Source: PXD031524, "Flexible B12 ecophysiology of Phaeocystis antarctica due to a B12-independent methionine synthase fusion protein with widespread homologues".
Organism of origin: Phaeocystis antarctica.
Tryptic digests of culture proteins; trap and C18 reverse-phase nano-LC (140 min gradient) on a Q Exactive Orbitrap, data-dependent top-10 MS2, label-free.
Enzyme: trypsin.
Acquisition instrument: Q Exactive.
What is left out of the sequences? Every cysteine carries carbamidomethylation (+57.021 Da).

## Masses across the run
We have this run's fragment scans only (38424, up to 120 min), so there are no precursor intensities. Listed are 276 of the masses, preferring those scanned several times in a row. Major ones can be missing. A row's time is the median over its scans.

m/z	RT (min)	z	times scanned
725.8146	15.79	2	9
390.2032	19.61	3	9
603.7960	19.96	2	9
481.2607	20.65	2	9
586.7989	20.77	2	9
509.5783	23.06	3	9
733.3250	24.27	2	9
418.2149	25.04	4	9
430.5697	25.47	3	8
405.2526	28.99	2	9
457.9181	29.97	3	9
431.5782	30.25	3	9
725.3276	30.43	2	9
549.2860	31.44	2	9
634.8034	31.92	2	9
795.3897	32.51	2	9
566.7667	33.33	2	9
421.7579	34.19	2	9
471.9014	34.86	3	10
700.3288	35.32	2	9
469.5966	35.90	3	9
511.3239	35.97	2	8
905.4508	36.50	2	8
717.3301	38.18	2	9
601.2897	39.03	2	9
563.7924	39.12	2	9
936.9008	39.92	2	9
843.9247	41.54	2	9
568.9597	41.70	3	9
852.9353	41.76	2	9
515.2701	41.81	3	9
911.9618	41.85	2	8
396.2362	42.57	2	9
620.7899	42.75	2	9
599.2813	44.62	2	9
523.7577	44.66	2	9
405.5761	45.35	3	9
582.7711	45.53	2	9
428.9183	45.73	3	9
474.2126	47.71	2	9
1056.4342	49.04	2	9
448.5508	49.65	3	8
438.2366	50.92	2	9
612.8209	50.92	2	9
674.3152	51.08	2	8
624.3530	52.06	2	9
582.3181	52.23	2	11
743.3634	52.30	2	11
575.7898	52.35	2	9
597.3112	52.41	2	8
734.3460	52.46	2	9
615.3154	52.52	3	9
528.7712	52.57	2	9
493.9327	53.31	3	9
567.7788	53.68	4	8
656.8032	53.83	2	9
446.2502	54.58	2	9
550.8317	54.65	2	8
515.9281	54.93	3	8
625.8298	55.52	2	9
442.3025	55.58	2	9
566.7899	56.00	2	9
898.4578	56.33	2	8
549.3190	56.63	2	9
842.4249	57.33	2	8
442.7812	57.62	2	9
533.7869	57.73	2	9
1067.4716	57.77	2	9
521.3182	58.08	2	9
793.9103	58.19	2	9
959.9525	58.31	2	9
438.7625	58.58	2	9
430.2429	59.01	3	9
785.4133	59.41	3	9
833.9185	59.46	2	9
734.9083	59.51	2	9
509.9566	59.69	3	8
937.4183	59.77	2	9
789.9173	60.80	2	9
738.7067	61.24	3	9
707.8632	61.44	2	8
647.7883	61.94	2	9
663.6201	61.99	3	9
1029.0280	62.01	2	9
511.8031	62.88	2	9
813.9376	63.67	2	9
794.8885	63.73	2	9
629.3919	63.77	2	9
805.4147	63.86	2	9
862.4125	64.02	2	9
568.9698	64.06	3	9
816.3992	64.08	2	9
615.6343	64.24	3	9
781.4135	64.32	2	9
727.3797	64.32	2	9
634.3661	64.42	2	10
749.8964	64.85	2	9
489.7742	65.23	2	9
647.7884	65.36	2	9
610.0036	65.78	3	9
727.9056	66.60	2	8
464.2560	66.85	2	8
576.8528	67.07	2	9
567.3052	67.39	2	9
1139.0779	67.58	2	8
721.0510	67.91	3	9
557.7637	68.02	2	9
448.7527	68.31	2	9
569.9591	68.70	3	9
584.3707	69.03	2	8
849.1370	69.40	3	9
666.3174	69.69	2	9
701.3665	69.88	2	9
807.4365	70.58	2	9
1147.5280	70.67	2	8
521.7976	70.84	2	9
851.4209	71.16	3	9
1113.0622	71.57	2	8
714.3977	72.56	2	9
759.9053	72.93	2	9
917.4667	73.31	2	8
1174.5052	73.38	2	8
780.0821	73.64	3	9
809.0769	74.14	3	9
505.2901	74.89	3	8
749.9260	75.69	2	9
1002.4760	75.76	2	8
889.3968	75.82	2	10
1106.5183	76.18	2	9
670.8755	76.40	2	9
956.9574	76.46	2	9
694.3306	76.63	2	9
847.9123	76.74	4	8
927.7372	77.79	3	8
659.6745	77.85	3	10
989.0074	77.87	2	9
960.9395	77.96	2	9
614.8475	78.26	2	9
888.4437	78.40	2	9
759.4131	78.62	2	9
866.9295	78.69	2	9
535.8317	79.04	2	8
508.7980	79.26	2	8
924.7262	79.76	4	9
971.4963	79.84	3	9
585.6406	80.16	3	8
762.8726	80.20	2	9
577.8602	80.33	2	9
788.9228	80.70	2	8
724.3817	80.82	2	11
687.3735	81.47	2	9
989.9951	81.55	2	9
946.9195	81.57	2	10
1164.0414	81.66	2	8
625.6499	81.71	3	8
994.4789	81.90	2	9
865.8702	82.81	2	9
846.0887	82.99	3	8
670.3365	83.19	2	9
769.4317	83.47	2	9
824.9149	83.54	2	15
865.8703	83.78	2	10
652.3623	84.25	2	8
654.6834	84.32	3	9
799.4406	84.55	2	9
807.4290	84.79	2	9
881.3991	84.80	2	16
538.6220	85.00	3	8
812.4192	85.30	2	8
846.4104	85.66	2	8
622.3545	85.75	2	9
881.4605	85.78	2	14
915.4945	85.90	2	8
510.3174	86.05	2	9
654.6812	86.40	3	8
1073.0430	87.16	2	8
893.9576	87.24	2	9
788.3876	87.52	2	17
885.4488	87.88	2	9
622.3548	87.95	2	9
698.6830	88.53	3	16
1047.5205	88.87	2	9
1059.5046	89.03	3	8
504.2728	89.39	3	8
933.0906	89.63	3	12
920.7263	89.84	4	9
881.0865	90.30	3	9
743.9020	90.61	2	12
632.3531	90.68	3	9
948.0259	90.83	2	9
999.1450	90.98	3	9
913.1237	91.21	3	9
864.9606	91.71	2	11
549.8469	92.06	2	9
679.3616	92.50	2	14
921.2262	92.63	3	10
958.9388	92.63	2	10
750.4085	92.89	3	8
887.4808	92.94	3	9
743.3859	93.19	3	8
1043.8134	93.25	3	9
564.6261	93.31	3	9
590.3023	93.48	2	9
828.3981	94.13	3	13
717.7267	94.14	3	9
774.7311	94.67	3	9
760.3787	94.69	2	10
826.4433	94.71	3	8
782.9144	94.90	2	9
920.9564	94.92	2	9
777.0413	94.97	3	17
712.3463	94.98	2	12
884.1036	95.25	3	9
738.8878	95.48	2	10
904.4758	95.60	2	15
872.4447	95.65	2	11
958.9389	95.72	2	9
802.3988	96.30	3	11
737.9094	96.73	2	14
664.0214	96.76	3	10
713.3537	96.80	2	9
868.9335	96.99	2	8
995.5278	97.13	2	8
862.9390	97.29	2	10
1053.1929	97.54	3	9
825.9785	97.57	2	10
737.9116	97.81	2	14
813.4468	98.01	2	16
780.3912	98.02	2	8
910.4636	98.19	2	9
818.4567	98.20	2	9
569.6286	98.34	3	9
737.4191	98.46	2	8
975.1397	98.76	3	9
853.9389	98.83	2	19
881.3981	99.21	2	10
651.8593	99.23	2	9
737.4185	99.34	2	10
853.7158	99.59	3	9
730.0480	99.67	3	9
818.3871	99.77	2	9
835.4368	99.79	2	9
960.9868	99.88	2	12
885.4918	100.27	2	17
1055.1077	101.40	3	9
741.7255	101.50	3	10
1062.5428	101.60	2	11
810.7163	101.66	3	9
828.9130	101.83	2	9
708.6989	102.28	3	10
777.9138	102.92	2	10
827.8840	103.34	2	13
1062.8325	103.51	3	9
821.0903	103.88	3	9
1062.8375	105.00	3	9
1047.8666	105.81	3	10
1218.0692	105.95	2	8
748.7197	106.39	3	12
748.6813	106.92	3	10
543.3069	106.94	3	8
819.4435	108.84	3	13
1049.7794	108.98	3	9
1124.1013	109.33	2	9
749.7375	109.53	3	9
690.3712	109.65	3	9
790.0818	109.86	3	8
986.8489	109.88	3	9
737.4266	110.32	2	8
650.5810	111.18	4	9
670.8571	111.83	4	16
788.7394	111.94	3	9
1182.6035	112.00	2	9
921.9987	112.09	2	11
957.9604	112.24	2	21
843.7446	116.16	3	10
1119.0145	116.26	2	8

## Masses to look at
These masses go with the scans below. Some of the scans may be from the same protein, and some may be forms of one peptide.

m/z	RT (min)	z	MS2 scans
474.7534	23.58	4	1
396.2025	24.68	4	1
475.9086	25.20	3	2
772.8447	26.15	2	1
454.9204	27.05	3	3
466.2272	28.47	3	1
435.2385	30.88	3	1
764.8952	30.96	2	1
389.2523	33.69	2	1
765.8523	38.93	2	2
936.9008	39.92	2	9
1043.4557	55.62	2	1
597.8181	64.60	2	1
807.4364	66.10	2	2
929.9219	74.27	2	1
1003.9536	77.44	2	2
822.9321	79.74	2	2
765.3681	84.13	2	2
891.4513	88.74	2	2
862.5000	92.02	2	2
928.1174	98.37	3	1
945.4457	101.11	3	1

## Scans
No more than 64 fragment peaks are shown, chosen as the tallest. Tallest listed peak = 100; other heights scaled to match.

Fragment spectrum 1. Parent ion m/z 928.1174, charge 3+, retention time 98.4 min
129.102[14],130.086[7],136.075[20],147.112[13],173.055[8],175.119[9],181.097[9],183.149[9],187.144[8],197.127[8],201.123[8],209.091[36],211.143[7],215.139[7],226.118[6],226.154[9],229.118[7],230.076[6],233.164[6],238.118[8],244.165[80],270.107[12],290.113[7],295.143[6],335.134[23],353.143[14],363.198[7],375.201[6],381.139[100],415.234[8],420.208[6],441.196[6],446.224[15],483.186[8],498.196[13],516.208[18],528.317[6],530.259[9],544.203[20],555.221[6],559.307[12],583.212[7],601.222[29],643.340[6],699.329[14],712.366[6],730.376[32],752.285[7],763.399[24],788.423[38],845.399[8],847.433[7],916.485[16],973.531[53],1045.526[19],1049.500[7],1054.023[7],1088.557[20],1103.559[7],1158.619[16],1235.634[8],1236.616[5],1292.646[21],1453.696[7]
Fragment ions:
175.119,y1
295.143,b2
363.198,y3
788.423,y7
916.485,y8
1045.526,y9
1158.619,y10
Suggested sequence: FFSSQDTPGGTSLADILEQPQSITSR
Confidence in the match: probable
Source protein: Uncharacterized protein (PANT1444_LOCUS6534, A0A7S0EF01)

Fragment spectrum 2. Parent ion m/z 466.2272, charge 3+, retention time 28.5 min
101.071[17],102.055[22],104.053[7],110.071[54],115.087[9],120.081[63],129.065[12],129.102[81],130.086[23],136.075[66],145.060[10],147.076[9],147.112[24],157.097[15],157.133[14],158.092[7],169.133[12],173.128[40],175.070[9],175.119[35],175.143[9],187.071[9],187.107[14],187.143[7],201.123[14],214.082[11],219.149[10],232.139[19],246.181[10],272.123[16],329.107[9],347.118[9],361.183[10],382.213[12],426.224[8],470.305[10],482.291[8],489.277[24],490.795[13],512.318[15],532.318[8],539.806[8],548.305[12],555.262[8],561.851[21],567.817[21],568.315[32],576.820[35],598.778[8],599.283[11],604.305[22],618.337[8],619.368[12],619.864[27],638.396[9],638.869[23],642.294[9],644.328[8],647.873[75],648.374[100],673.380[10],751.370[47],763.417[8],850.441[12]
Fragment ions:
102.055,immonium E
120.081,immonium F
158.092,y1-NH3
173.128,a2
175.119,y1
201.123,b2
232.139,y2
347.118,int(SGSD)
361.183,y3
489.277,y4
555.262,y10++
598.778,y11++
599.283,y11++ isotope
604.305,y5
642.294,y12++
751.370,y6
850.441,y7
Suggested sequence: ISSGSDVFDKEGR
Confidence in the match: secure
Source protein: Uncharacterized protein (PANT1444_LOCUS6534, A0A7S0EF01)

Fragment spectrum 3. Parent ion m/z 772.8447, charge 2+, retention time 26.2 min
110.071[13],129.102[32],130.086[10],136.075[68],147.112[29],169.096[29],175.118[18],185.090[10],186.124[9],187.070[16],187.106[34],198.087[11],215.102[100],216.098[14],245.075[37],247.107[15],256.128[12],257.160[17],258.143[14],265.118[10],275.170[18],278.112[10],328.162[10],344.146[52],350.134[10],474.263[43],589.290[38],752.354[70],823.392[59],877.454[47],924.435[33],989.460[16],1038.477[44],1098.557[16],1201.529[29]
Fragment ions:
129.102,y1-H2O
130.086,y1-NH3
136.075,immonium Y
147.112,y1
187.070,int(DA)
187.106,a2
198.087,int(NT-H2O)
215.102,b2
216.098,int(NT)
245.075,int(DE)
257.160,y2-H2O
258.143,y2-NH3
275.170,y2
278.112,int(YN)
328.162,int(AQQ)
344.146,b3
350.134,int(AYD)
474.263,y4
589.290,y5
752.354,y6
823.392,y7
924.435,y8
1038.477,y9
1201.529,y10
Suggested sequence: VDEYNTAYDAQQK
Confidence in the match: secure
Source protein: ABC transporter domain-containing protein (PANT1444_LOCUS11030, A0A7S0ENA9)

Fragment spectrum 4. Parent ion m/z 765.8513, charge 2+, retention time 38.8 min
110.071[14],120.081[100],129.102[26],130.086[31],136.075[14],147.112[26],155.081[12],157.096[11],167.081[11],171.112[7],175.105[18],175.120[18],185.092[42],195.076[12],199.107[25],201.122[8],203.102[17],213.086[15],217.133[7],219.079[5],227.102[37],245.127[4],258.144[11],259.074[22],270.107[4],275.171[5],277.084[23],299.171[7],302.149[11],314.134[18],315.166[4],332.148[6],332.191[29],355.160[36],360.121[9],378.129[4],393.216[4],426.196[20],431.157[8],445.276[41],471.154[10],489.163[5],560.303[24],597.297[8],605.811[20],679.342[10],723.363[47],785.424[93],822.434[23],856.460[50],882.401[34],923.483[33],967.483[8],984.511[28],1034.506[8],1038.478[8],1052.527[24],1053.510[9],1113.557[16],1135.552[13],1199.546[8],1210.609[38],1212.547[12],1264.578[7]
Fragment ions:
129.102,y1-H2O
130.086,y1-NH3
136.075,immonium Y
147.112,y1
171.112,b2
201.122,y2-NH3
882.401,y8
1038.478,y10
1212.547,y12
Suggested sequence: VAM[+15.9949]SSGVPSMDAYAK selected as M+1
Confidence in the match: uncertain
Source protein: Uncharacterized protein (PANT1444_LOCUS6534, A0A7S0EF01), if the peptide is right

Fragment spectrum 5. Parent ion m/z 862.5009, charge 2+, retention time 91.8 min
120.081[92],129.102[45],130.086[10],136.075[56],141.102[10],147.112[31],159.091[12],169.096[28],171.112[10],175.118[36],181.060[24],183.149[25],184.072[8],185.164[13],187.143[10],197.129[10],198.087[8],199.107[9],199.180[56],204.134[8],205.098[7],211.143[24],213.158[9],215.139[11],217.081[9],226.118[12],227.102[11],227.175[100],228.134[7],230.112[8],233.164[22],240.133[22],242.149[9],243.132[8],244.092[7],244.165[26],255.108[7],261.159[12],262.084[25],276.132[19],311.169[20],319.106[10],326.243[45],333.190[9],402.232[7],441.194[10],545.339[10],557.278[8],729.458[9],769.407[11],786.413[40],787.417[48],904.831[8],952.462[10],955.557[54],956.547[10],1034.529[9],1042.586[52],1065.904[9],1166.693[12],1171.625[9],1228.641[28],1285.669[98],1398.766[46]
Fragment ions:
175.118,y1
199.180,a2
227.175,b2
228.134,int(LGG)
244.092,int(GGE)
326.243,b3
333.190,y3
545.339,y5
729.458,y7
955.557,y9
1042.586,y10
1171.625,y11
1228.641,y12
1285.669,y13
1398.766,y14
Suggested sequence: LLVLGGESPEAIIVASR
Confidence in the match: secure
Source protein: Beta-ketoacyl synthase C-terminal domain-containing protein (PANT1444_LOCUS3992, A0A7S0E8P5)

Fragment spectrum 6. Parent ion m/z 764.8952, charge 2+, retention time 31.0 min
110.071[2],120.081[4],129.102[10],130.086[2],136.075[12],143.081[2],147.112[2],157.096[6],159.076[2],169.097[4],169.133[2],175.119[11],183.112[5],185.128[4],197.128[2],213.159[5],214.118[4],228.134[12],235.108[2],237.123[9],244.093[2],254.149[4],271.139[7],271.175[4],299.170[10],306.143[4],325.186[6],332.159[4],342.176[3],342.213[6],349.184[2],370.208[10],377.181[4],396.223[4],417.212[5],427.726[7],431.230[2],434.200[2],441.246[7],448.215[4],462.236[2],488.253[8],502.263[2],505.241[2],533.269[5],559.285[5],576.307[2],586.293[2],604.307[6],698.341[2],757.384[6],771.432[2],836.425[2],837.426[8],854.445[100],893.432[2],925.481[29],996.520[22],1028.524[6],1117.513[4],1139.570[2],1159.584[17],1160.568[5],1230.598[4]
Fragment ions:
129.102,a2
136.075,immonium Y
143.081,int(AA)
157.096,b2
159.076,int(SA)
169.097,int(AP)
175.119,y1
214.118,int(AAA)
228.134,b3
235.108,int(AY)
271.139,int(AAGA)
271.175,a4
299.170,b4
306.143,int(AAY)
342.213,a5
370.208,b5
377.181,int(AAAY)
427.726,y10++
533.269,b6
586.293,b7-H2O
604.307,b7
837.426,y10-NH3
854.445,y10
925.481,y11
996.520,y12
1159.584,y13
Suggested sequence: GVAAAYAAPPGSAAGAAR
Confidence in the match: secure
Source protein: Beta-ketoacyl synthase C-terminal domain-containing protein (PANT1444_LOCUS3992, A0A7S0E8P5)

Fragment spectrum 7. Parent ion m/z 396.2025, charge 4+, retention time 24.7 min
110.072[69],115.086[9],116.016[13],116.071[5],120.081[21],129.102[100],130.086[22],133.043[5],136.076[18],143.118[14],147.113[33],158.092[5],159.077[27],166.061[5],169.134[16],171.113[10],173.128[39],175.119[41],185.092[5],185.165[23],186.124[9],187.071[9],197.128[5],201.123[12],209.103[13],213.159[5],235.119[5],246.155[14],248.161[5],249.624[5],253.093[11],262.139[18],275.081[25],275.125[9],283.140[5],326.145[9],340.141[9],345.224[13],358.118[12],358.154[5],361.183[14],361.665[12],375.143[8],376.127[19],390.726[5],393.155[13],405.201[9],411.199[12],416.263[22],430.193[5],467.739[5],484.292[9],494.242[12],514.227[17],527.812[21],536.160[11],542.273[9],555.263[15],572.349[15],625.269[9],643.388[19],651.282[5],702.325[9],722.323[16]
Fragment ions:
110.072,immonium H
120.081,immonium F
158.092,y1-NH3
171.113,a2
175.119,y1
249.624,y4++
361.183,y3
542.273,y10++
555.263,y5
702.325,y6
Suggested sequence: TPDGKPVNAFGHGER
Confidence in the match: probable
Source protein: a variant or close relative of inorganic diphosphatase (PANT1444_LOCUS14568, A0A7S0EXL4)

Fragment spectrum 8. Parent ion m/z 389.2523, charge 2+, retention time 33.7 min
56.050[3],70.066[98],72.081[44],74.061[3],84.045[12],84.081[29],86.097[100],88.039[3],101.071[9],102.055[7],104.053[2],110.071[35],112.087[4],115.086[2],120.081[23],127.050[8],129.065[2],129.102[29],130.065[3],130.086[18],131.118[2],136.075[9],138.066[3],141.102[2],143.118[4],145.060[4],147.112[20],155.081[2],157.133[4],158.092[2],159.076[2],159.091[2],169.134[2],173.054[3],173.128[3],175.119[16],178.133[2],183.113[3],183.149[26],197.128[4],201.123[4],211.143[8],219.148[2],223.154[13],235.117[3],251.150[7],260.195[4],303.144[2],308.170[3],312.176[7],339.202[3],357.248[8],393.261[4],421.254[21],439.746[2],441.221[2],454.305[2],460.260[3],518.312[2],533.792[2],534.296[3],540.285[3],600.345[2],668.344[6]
Fragment ions:
70.066,immonium P
84.081,immonium K-NH3
86.097,immonium L/I
110.071,immonium H
129.102,y1-H2O
130.086,y1-NH3
147.112,y1
183.149,int(IP-CO)
211.143,int(IP)
223.154,a2
251.150,b2
260.195,y2
308.170,b3
357.248,y3
393.261,a4
421.254,b4
518.312,b5
Suggested sequence: HIGIPIK
Confidence in the match: probable
Source protein: Small nuclear ribonucleoprotein Sm D3 (PANT1444_LOCUS21722, A0A7S0I635)

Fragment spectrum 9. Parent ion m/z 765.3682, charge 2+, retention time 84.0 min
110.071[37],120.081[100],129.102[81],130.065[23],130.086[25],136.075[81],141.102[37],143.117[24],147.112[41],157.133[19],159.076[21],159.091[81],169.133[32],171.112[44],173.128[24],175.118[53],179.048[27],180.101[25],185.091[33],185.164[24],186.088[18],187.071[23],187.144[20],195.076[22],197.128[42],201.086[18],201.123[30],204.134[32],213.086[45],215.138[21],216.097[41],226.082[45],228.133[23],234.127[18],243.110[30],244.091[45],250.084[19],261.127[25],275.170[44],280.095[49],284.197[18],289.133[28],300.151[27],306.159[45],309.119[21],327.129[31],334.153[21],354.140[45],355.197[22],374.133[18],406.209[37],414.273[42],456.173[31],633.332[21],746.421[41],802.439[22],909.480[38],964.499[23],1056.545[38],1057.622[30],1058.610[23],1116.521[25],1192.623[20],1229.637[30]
Fragment ions:
120.081,immonium F
129.102,y1-H2O
130.086,y1-NH3
136.075,immonium Y
147.112,y1
204.134,y2
213.086,b2-H2O
275.170,y3
327.129,b3-H2O
406.209,y4
456.173,b4-H2O
633.332,y6
746.421,y7
909.480,y8
1056.545,y9
Suggested sequence: ETNEFYLNLMAGK
Confidence in the match: secure
Source protein: inorganic diphosphatase (PANT1444_LOCUS14568, A0A7S0EXL4)

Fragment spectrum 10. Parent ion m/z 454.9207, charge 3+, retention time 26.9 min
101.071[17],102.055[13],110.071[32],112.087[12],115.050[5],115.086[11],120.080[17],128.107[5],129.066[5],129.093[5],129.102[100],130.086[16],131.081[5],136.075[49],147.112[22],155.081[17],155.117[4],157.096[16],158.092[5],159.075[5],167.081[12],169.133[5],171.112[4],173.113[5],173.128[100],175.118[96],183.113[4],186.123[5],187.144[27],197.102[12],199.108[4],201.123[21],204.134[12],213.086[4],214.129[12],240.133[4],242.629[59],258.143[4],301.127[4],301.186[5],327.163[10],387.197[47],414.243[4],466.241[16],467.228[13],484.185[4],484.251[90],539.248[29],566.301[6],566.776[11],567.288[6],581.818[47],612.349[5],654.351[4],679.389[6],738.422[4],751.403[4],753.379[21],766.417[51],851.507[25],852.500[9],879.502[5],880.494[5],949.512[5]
Fragment ions:
112.087,immonium R-NH3
129.102,int(VG-CO)
155.081,int(PG)
157.096,int(VG)
158.092,y1-NH3
171.112,int(GL)
173.128,a2
175.118,y1
183.113,b2-H2O
199.108,int(PT)
201.123,b2
213.086,int(PD)
214.129,int(GR)
240.133,b3-H2O
242.629,y4++
258.143,b3
387.197,y3
414.243,b4
466.241,y4-H2O
467.228,y4-NH3
484.251,y4
581.818,y11++
612.349,b6
654.351,y6
738.422,a8
751.403,y7
766.417,b8
851.507,a9
879.502,b9
949.512,y9
Suggested sequence: TVGRPTPGLPPDR
Confidence in the match: secure
Source protein: Small nuclear ribonucleoprotein Sm D3 (PANT1444_LOCUS21722, A0A7S0I635)

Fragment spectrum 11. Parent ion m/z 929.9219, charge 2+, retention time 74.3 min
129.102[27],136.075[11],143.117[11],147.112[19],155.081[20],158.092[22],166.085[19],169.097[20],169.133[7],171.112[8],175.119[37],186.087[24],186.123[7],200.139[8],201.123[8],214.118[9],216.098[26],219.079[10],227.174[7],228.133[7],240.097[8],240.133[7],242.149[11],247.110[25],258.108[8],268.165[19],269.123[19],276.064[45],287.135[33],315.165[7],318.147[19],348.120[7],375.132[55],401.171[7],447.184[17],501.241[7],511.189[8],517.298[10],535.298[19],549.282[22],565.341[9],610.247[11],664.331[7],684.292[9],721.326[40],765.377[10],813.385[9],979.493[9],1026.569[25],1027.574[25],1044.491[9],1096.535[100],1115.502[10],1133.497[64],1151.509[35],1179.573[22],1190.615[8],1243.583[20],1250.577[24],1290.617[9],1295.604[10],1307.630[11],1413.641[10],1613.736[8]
Fragment ions:
136.075,immonium Y
158.092,y1-NH3
175.119,y1
276.064,b2
375.132,b3
535.298,y4
813.385,y6
1096.535,y9
1179.573,y10-CH4SO
1243.583,y10
1307.630,y11-CH4SO
Suggested sequence: CDVLQM[+15.9949]PSVYDFNVR
Confidence in the match: secure
Source protein: Uncharacterized protein (PANT1444_LOCUS6534, A0A7S0EF01)

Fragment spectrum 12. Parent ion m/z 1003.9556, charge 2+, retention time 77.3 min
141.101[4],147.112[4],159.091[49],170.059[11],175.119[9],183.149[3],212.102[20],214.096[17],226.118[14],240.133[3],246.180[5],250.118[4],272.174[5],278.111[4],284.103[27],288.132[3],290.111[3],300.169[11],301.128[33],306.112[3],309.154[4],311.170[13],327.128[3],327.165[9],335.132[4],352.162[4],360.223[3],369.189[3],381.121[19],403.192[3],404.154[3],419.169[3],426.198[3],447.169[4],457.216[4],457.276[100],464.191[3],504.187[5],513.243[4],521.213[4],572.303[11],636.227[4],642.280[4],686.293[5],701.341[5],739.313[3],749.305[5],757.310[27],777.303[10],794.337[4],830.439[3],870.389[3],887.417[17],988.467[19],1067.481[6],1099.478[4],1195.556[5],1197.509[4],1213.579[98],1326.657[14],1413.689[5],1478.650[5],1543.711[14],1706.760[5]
Fragment ions:
147.112,y1
159.091,immonium W
212.102,int(PN)
226.118,int(PQ)
246.180,y2
250.118,int(NY-CO)
278.111,int(NY)
284.103,b2-NH3
288.132,int(TW)
301.128,b2
309.154,int(PQT-H2O)
311.170,int(PNV)
327.128,int(DPN)
327.165,int(PQT)
335.132,int(NYG)
360.223,y3
381.121,int(YGC)
426.198,int(DPNV)
447.169,b3-NH3
457.276,y4
464.191,b3
504.187,b4-NH3
513.243,int(PQTW)
521.213,b4
572.303,y5
701.341,y6
757.310,int(PQTWED)
777.303,b6-NH3
794.337,b6
870.389,y7-NH3
887.417,y7
988.467,y8
1195.556,y10-H2O
1213.579,y10
1326.657,y11
1543.711,y13
1706.760,y14
Suggested sequence: WNYGCLPQTWEDPNVK
Confidence in the match: secure
Source protein: inorganic diphosphatase (PANT1444_LOCUS14568, A0A7S0EXL4)

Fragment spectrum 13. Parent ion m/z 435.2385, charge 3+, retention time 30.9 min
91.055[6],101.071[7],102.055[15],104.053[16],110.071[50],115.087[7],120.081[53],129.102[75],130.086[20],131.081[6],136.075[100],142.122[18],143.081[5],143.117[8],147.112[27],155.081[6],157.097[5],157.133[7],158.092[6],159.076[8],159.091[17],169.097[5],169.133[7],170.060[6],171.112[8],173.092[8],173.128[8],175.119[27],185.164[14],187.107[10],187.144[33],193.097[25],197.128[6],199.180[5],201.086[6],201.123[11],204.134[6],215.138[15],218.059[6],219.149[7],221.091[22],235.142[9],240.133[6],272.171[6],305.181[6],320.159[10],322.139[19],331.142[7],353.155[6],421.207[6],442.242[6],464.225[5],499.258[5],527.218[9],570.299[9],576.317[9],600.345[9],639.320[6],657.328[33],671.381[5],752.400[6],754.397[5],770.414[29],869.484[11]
Fragment ions:
110.071,immonium H
129.102,y1-H2O
130.086,y1-NH3
131.081,int(TG-CO)
136.075,immonium Y
147.112,y1
159.076,int(TG)
173.128,int(LS-CO)
187.144,a2
193.097,int(GY-CO)
197.128,b2-H2O
201.123,int(LS)
215.138,b2
221.091,int(GY)
305.181,y3
320.159,y7-H2O++
322.139,int(TGY)
353.155,int(SAGH)
421.207,int(TGYV)
442.242,y4
499.258,y5
570.299,y6
639.320,y7-H2O
657.328,y7
752.400,y8-H2O
770.414,y8
869.484,y9
Suggested sequence: ITGYVLSAGHGTK
Confidence in the match: secure
Source protein: Uncharacterized protein (PANT1444_LOCUS6534, A0A7S0EF01)

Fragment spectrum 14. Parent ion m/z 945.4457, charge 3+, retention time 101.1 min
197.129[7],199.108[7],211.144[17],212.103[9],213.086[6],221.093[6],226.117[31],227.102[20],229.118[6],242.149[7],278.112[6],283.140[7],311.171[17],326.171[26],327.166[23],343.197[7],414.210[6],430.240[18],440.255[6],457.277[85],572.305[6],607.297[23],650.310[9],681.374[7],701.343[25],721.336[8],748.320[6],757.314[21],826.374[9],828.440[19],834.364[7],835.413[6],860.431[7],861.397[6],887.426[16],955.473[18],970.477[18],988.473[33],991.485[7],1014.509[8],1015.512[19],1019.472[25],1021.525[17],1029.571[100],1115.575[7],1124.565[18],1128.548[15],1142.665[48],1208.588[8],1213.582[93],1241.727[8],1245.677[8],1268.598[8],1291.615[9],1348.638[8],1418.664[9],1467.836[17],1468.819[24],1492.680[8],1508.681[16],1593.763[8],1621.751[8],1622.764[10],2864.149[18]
Compared with scan 12, the neutral mass is about 827.42 Da heavier. The peaks in common include that scan's y4, y5, y6, y7, y8 and y10. Moved by the same mass: that scan's b2 to 1128.548 (b9 here), b3 to 1291.615 (b10 here), b4 to 1348.638 (b11 here), b6 to 1621.751 (b13 here).
Fragment ions:
311.171,int(PNV)
327.166,int(PQT)
343.197,y3-NH3
414.210,b3
440.255,y4-NH3
457.277,y4
572.305,y5
607.297,y10++
681.374,b6
701.343,y6
757.314,int(PQTWED)
828.440,b7
887.426,y7
970.477,y8-H2O
988.473,y8
1014.509,b8
1128.548,b9
1213.582,y10
1291.615,b10
1348.638,b11
1508.681,b12
1593.763,a13
1621.751,b13
1622.764,b13 isotope
Suggested sequence: LYHGPIFWNYGCLPQTWEDPNVK
Confidence in the match: probable
Source protein: inorganic diphosphatase (PANT1444_LOCUS14568, A0A7S0EXL4)

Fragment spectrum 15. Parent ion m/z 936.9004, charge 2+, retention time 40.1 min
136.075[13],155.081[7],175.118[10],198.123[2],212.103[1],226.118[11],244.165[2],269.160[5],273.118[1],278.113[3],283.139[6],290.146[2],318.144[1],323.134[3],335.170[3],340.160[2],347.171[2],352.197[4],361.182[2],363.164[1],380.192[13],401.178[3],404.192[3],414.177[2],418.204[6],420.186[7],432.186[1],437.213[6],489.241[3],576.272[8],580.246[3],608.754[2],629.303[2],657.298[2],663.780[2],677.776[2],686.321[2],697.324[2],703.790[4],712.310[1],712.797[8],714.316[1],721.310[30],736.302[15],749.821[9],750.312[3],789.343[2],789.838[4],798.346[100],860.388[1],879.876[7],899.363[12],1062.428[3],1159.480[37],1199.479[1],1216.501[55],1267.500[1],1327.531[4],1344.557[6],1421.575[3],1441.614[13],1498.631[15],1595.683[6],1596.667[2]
Fragment ions: -
Suggested sequence: unknown

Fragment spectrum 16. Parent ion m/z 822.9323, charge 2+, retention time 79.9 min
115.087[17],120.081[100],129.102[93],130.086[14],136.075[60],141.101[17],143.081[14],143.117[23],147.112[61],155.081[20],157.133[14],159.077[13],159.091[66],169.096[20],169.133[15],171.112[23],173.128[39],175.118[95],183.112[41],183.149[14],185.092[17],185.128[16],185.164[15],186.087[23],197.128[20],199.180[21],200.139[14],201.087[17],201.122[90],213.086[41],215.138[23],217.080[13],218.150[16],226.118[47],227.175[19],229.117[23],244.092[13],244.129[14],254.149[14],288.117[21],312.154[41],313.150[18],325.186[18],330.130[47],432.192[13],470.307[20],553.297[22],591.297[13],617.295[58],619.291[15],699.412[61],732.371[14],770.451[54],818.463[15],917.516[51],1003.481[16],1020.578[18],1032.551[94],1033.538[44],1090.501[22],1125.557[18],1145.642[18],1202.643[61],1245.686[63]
Fragment ions:
120.081,immonium F
175.118,y1
226.118,int(GAP)
325.186,int(GAPV)
330.130,b3
470.307,y4
699.412,y7
770.451,y8
917.516,y9
1032.551,y10
1145.642,y11
1202.643,y12
Suggested sequence: VDDLGIDFATGAPVVR
Confidence in the match: secure
Source protein: Thioredoxin domain-containing protein (PANT1444_LOCUS9476, A0A7S0HH18)

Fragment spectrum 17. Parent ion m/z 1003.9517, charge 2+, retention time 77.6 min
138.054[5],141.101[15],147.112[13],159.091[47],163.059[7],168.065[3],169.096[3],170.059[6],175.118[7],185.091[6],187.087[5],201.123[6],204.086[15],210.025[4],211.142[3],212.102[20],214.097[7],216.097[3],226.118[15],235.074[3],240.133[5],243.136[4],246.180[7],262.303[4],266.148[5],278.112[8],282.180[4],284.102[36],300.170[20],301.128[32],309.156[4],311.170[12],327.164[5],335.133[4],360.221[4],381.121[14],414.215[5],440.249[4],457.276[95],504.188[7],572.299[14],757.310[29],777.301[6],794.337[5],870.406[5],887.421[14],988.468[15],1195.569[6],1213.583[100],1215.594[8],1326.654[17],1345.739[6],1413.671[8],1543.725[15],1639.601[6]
The same precursor as scan 12 and at about the same time. The peaks in common include that scan's y3, y4, y5, y7, y8, y10, y11 and y13.
Fragment ions:
147.112,y1
159.091,immonium W
211.142,int(LP)
212.102,int(PN)
226.118,int(PQ)
246.180,y2
278.112,int(NY)
284.102,b2-NH3
301.128,b2
309.156,int(PQT-H2O)
311.170,int(PNV)
327.164,int(PQT)
335.133,int(NYG)
360.221,y3
381.121,int(YGC)
440.249,y4-NH3
457.276,y4
504.188,b4-NH3
572.299,y5
757.310,int(PQTWED)
777.301,b6-NH3
794.337,b6
870.406,y7-NH3
887.421,y7
988.468,y8
1195.569,y10-H2O
1213.583,y10
1326.654,y11
1543.725,y13
Suggested sequence: WNYGCLPQTWEDPNVK
Confidence in the match: secure
Source protein: inorganic diphosphatase (PANT1444_LOCUS14568, A0A7S0EXL4)

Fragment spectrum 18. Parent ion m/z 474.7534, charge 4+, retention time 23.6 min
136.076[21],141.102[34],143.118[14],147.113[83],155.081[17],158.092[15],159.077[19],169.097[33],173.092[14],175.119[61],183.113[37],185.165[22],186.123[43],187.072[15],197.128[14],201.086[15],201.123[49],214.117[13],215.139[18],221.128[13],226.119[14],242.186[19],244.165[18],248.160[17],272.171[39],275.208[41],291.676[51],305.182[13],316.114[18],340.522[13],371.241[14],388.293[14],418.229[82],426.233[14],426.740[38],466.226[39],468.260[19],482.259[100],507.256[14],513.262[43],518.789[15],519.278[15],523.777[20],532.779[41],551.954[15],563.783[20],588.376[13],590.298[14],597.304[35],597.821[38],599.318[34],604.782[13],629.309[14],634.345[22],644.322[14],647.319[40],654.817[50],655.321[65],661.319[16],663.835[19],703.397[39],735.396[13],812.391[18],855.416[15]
Fragment ions:
147.113,y1
226.119,int(PAG)
275.208,y2
305.182,b6++
316.114,int(EDA)
388.293,y3
418.229,b8++
482.259,b9++
523.777,b10-H2O++
532.779,b10++
588.376,y5
597.304,b11++
644.322,y11++
654.817,b12++
655.321,b12++ isotope
703.397,y6
Suggested sequence: RPAGARPEQTEDAEIKK
Confidence in the match: secure
Source protein: RNA helicase aquarius N-terminal domain-containing protein (PANT1444_LOCUS2893, A0A7S0E258)

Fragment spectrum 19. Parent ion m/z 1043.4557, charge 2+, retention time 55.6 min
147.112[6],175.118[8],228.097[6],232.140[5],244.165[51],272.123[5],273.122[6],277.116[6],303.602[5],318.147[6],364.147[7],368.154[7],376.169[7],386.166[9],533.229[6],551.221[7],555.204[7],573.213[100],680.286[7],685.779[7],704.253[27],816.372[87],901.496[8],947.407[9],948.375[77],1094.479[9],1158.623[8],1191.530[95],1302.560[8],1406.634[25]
Fragment ions:
147.112,y1
244.165,y2
272.123,int(PSS)
277.116,int(FE)
364.147,int(SFE)
376.169,int(PFM)
386.166,b5-H2O
533.229,b6-H2O
573.213,int(PSSDAD)
680.286,b7
816.372,y8
947.407,y9
1094.479,y10
1191.530,y11
1302.560,y12-NH3
Suggested sequence: ASGTSFESQPFMPSSDADPK
Confidence in the match: probable
Source protein: Uncharacterized protein (PANT1444_LOCUS6534, A0A7S0EF01)

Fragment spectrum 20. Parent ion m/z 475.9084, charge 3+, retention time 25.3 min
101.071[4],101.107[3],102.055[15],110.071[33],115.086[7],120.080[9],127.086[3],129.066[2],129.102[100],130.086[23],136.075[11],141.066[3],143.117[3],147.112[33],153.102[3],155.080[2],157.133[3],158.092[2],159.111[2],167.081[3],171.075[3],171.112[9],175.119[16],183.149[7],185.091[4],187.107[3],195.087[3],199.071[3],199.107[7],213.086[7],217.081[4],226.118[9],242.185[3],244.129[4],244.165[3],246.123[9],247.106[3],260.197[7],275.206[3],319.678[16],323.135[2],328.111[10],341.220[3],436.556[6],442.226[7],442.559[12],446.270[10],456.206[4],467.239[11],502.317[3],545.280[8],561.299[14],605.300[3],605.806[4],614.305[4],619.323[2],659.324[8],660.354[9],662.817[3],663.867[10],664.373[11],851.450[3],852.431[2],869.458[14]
Fragment ions:
101.107,immonium K
110.071,immonium H
120.080,immonium F
129.102,y1-H2O
130.086,y1-NH3
147.112,y1
171.112,a2
199.107,b2
328.111,int(PDD)
442.226,y12+++
456.206,int(PDDK)
545.280,y5
605.300,y11-H2O++
605.806,y11-H2O++ isotope
614.305,y11++
659.324,y6
852.431,y8-NH3
869.458,y8
Suggested sequence: TPDDKPINGFGHK
Confidence in the match: probable
Source protein: inorganic diphosphatase (PANT1444_LOCUS14568, A0A7S0EXL4)

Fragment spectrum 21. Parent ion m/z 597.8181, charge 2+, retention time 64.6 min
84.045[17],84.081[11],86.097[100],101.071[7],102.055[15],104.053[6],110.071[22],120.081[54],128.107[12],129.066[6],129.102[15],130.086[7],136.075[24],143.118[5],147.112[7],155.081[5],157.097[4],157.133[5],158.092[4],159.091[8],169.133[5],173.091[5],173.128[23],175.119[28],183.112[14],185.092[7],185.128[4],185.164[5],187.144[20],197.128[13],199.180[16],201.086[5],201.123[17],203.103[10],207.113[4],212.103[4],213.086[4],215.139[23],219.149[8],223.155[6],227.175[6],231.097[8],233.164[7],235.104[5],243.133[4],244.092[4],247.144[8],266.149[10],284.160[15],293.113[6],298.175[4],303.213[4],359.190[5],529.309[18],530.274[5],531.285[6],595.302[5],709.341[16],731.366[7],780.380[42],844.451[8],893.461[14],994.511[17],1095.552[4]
Fragment ions:
86.097,immonium L/I
120.081,immonium F
157.133,int(LA-CO)
158.092,y1-NH3
173.128,a2
175.119,y1
183.112,b2-H2O
185.092,int(TT-H2O)
185.128,int(LA)
187.144,int(TL-CO)
197.128,int(TL-H2O)
201.123,b2
203.103,int(TT)
215.139,int(TL)
284.160,b3-H2O
595.302,y4
709.341,y5
780.380,y6
893.461,y7
994.511,y8
1095.552,y9
Suggested sequence: VTTLANCFLR
Confidence in the match: secure
Source protein: Small nuclear ribonucleoprotein Sm D3 (PANT1444_LOCUS21722, A0A7S0I635)

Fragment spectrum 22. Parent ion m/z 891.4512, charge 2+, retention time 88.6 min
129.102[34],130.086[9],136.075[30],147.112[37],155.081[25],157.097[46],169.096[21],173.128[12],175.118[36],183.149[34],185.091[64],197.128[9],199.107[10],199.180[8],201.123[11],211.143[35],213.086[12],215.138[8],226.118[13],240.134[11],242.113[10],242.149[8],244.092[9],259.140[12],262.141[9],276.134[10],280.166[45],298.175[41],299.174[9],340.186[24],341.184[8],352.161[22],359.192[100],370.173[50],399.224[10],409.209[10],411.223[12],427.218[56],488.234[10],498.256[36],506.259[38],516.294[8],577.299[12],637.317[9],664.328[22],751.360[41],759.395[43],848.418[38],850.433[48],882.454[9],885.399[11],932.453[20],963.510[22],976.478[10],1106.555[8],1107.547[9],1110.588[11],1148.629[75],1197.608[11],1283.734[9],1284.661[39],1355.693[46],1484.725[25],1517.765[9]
Fragment ions:
129.102,y1-H2O
130.086,y1-NH3
147.112,y1
157.097,a2
183.149,int(PL-CO)
185.091,b2
211.143,int(PL)
213.086,int(PD)
262.141,y2
280.166,b3-H2O
298.175,b3
340.186,int(PLE)
341.184,y3-H2O
359.192,y3
399.224,a4
409.209,b4-H2O
411.223,int(PLEA)
427.218,b4
498.256,b5
506.259,y4
577.299,y5
664.328,y6
751.360,y7
850.433,y8
882.454,prec-H2O++
963.510,y9
1110.588,y10
1197.608,y11
1284.661,y12
1355.693,y13
1484.725,y14
Suggested sequence: SPLEASSFIVSSAFPDK
Confidence in the match: secure
Source protein: Uncharacterized protein (PANT1444_LOCUS6534, A0A7S0EF01)

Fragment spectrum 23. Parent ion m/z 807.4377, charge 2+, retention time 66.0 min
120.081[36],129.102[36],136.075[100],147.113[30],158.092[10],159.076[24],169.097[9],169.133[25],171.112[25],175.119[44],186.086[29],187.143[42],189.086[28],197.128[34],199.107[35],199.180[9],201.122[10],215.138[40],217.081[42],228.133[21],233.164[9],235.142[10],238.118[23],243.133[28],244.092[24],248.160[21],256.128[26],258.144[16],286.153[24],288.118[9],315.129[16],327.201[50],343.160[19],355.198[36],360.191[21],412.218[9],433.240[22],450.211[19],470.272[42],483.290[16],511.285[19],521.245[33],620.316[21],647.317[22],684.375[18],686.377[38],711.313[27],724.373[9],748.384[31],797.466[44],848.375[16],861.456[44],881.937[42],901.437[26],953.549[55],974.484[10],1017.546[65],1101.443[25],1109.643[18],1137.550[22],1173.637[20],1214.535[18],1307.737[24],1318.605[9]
Fragment ions:
158.092,y1-NH3
175.119,y1
215.138,a2
238.118,int(PTG-H2O)
243.133,b2
256.128,int(PTG)
258.144,int(TGV)
355.198,int(PTGV)
412.218,int(PTGVG)
450.211,y4
511.285,int(PTGVGV)
521.245,y5
620.316,y6
684.375,y7-CH4SO
686.377,y14++
861.456,y8
953.549,y10-CH4SO
1017.546,y10
1109.643,y12-CH4SO
1173.637,y12
1307.737,y14-CH4SO
Suggested sequence: LEPTGVGVLQVAAM[+15.9949]GR
Confidence in the match: secure
Source protein: Uncharacterized protein (PANT1444_LOCUS6534, A0A7S0EF01)

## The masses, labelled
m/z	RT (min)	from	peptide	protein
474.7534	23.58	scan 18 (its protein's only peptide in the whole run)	RPAGARPEQTEDAEIKK	RNA helicase aquarius N-terminal domain-containing protein (A0A7S0E258) (rests on one peptide)
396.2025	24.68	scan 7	TPDGKPVNAFGHGER	a variant or close relative of inorganic diphosphatase (A0A7S0EXL4)
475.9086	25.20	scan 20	TPDDKPINGFGHK	inorganic diphosphatase (A0A7S0EXL4)
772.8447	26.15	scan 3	VDEYNTAYDAQQK	ABC transporter domain-containing protein (A0A7S0ENA9)
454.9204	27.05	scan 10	TVGRPTPGLPPDR	Small nuclear ribonucleoprotein Sm D3 (A0A7S0I635)
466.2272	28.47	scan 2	ISSGSDVFDKEGR	Uncharacterized protein (A0A7S0EF01)
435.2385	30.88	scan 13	ITGYVLSAGHGTK	Uncharacterized protein (A0A7S0EF01)
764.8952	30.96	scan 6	GVAAAYAAPPGSAAGAAR	Beta-ketoacyl synthase C-terminal domain-containing protein (A0A7S0E8P5)
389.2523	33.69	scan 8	HIGIPIK	Small nuclear ribonucleoprotein Sm D3 (A0A7S0I635)
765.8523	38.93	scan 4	VAM[+15.9949]SSGVPSMDAYAK selected as M+1 (uncertain)	Uncharacterized protein (A0A7S0EF01), if the peptide is right
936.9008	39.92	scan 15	unknown	-
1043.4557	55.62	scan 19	ASGTSFESQPFMPSSDADPK	Uncharacterized protein (A0A7S0EF01)
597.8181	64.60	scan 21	VTTLANCFLR	Small nuclear ribonucleoprotein Sm D3 (A0A7S0I635)
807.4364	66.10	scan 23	LEPTGVGVLQVAAM[+15.9949]GR	Uncharacterized protein (A0A7S0EF01)
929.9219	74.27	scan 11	CDVLQM[+15.9949]PSVYDFNVR	Uncharacterized protein (A0A7S0EF01)
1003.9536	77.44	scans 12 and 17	WNYGCLPQTWEDPNVK	inorganic diphosphatase (A0A7S0EXL4)
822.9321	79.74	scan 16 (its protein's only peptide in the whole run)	VDDLGIDFATGAPVVR	Thioredoxin domain-containing protein (A0A7S0HH18) (rests on one peptide)
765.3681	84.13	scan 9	ETNEFYLNLMAGK	inorganic diphosphatase (A0A7S0EXL4)
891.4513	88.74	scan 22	SPLEASSFIVSSAFPDK	Uncharacterized protein (A0A7S0EF01)
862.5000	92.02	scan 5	LLVLGGESPEAIIVASR	Beta-ketoacyl synthase C-terminal domain-containing protein (A0A7S0E8P5)
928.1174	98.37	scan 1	FFSSQDTPGGTSLADILEQPQSITSR	Uncharacterized protein (A0A7S0EF01)
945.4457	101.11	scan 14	LYHGPIFWNYGCLPQTWEDPNVK	inorganic diphosphatase (A0A7S0EXL4)

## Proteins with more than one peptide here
- Scans 1, 2, 11, 13, 19, 22 and 23: 7 peptides of Uncharacterized protein (PANT1444_LOCUS6534, A0A7S0EF01). These scans cover residues 113-125, 202-221, 288-303, 385-410, 556-570, 1084-1100 and 1184-1196 of its 1226 residues. Scan 4 may belong here too.
- Scans 5 and 6: 2 peptides of Beta-ketoacyl synthase C-terminal domain-containing protein (PANT1444_LOCUS3992, A0A7S0E8P5). These scans cover residues 1-18 and 134-150 of its 698 residues.
- Scans 7, 9, 12, 14, 17 and 20: 5 peptides of inorganic diphosphatase (PANT1444_LOCUS14568, A0A7S0EXL4) or of its close relatives.
- Scans 8, 10 and 21: 3 peptides of Small nuclear ribonucleoprotein Sm D3 (PANT1444_LOCUS21722, A0A7S0I635). These scans cover residues 35-41, 88-97 and 141-153 of its 169 residues.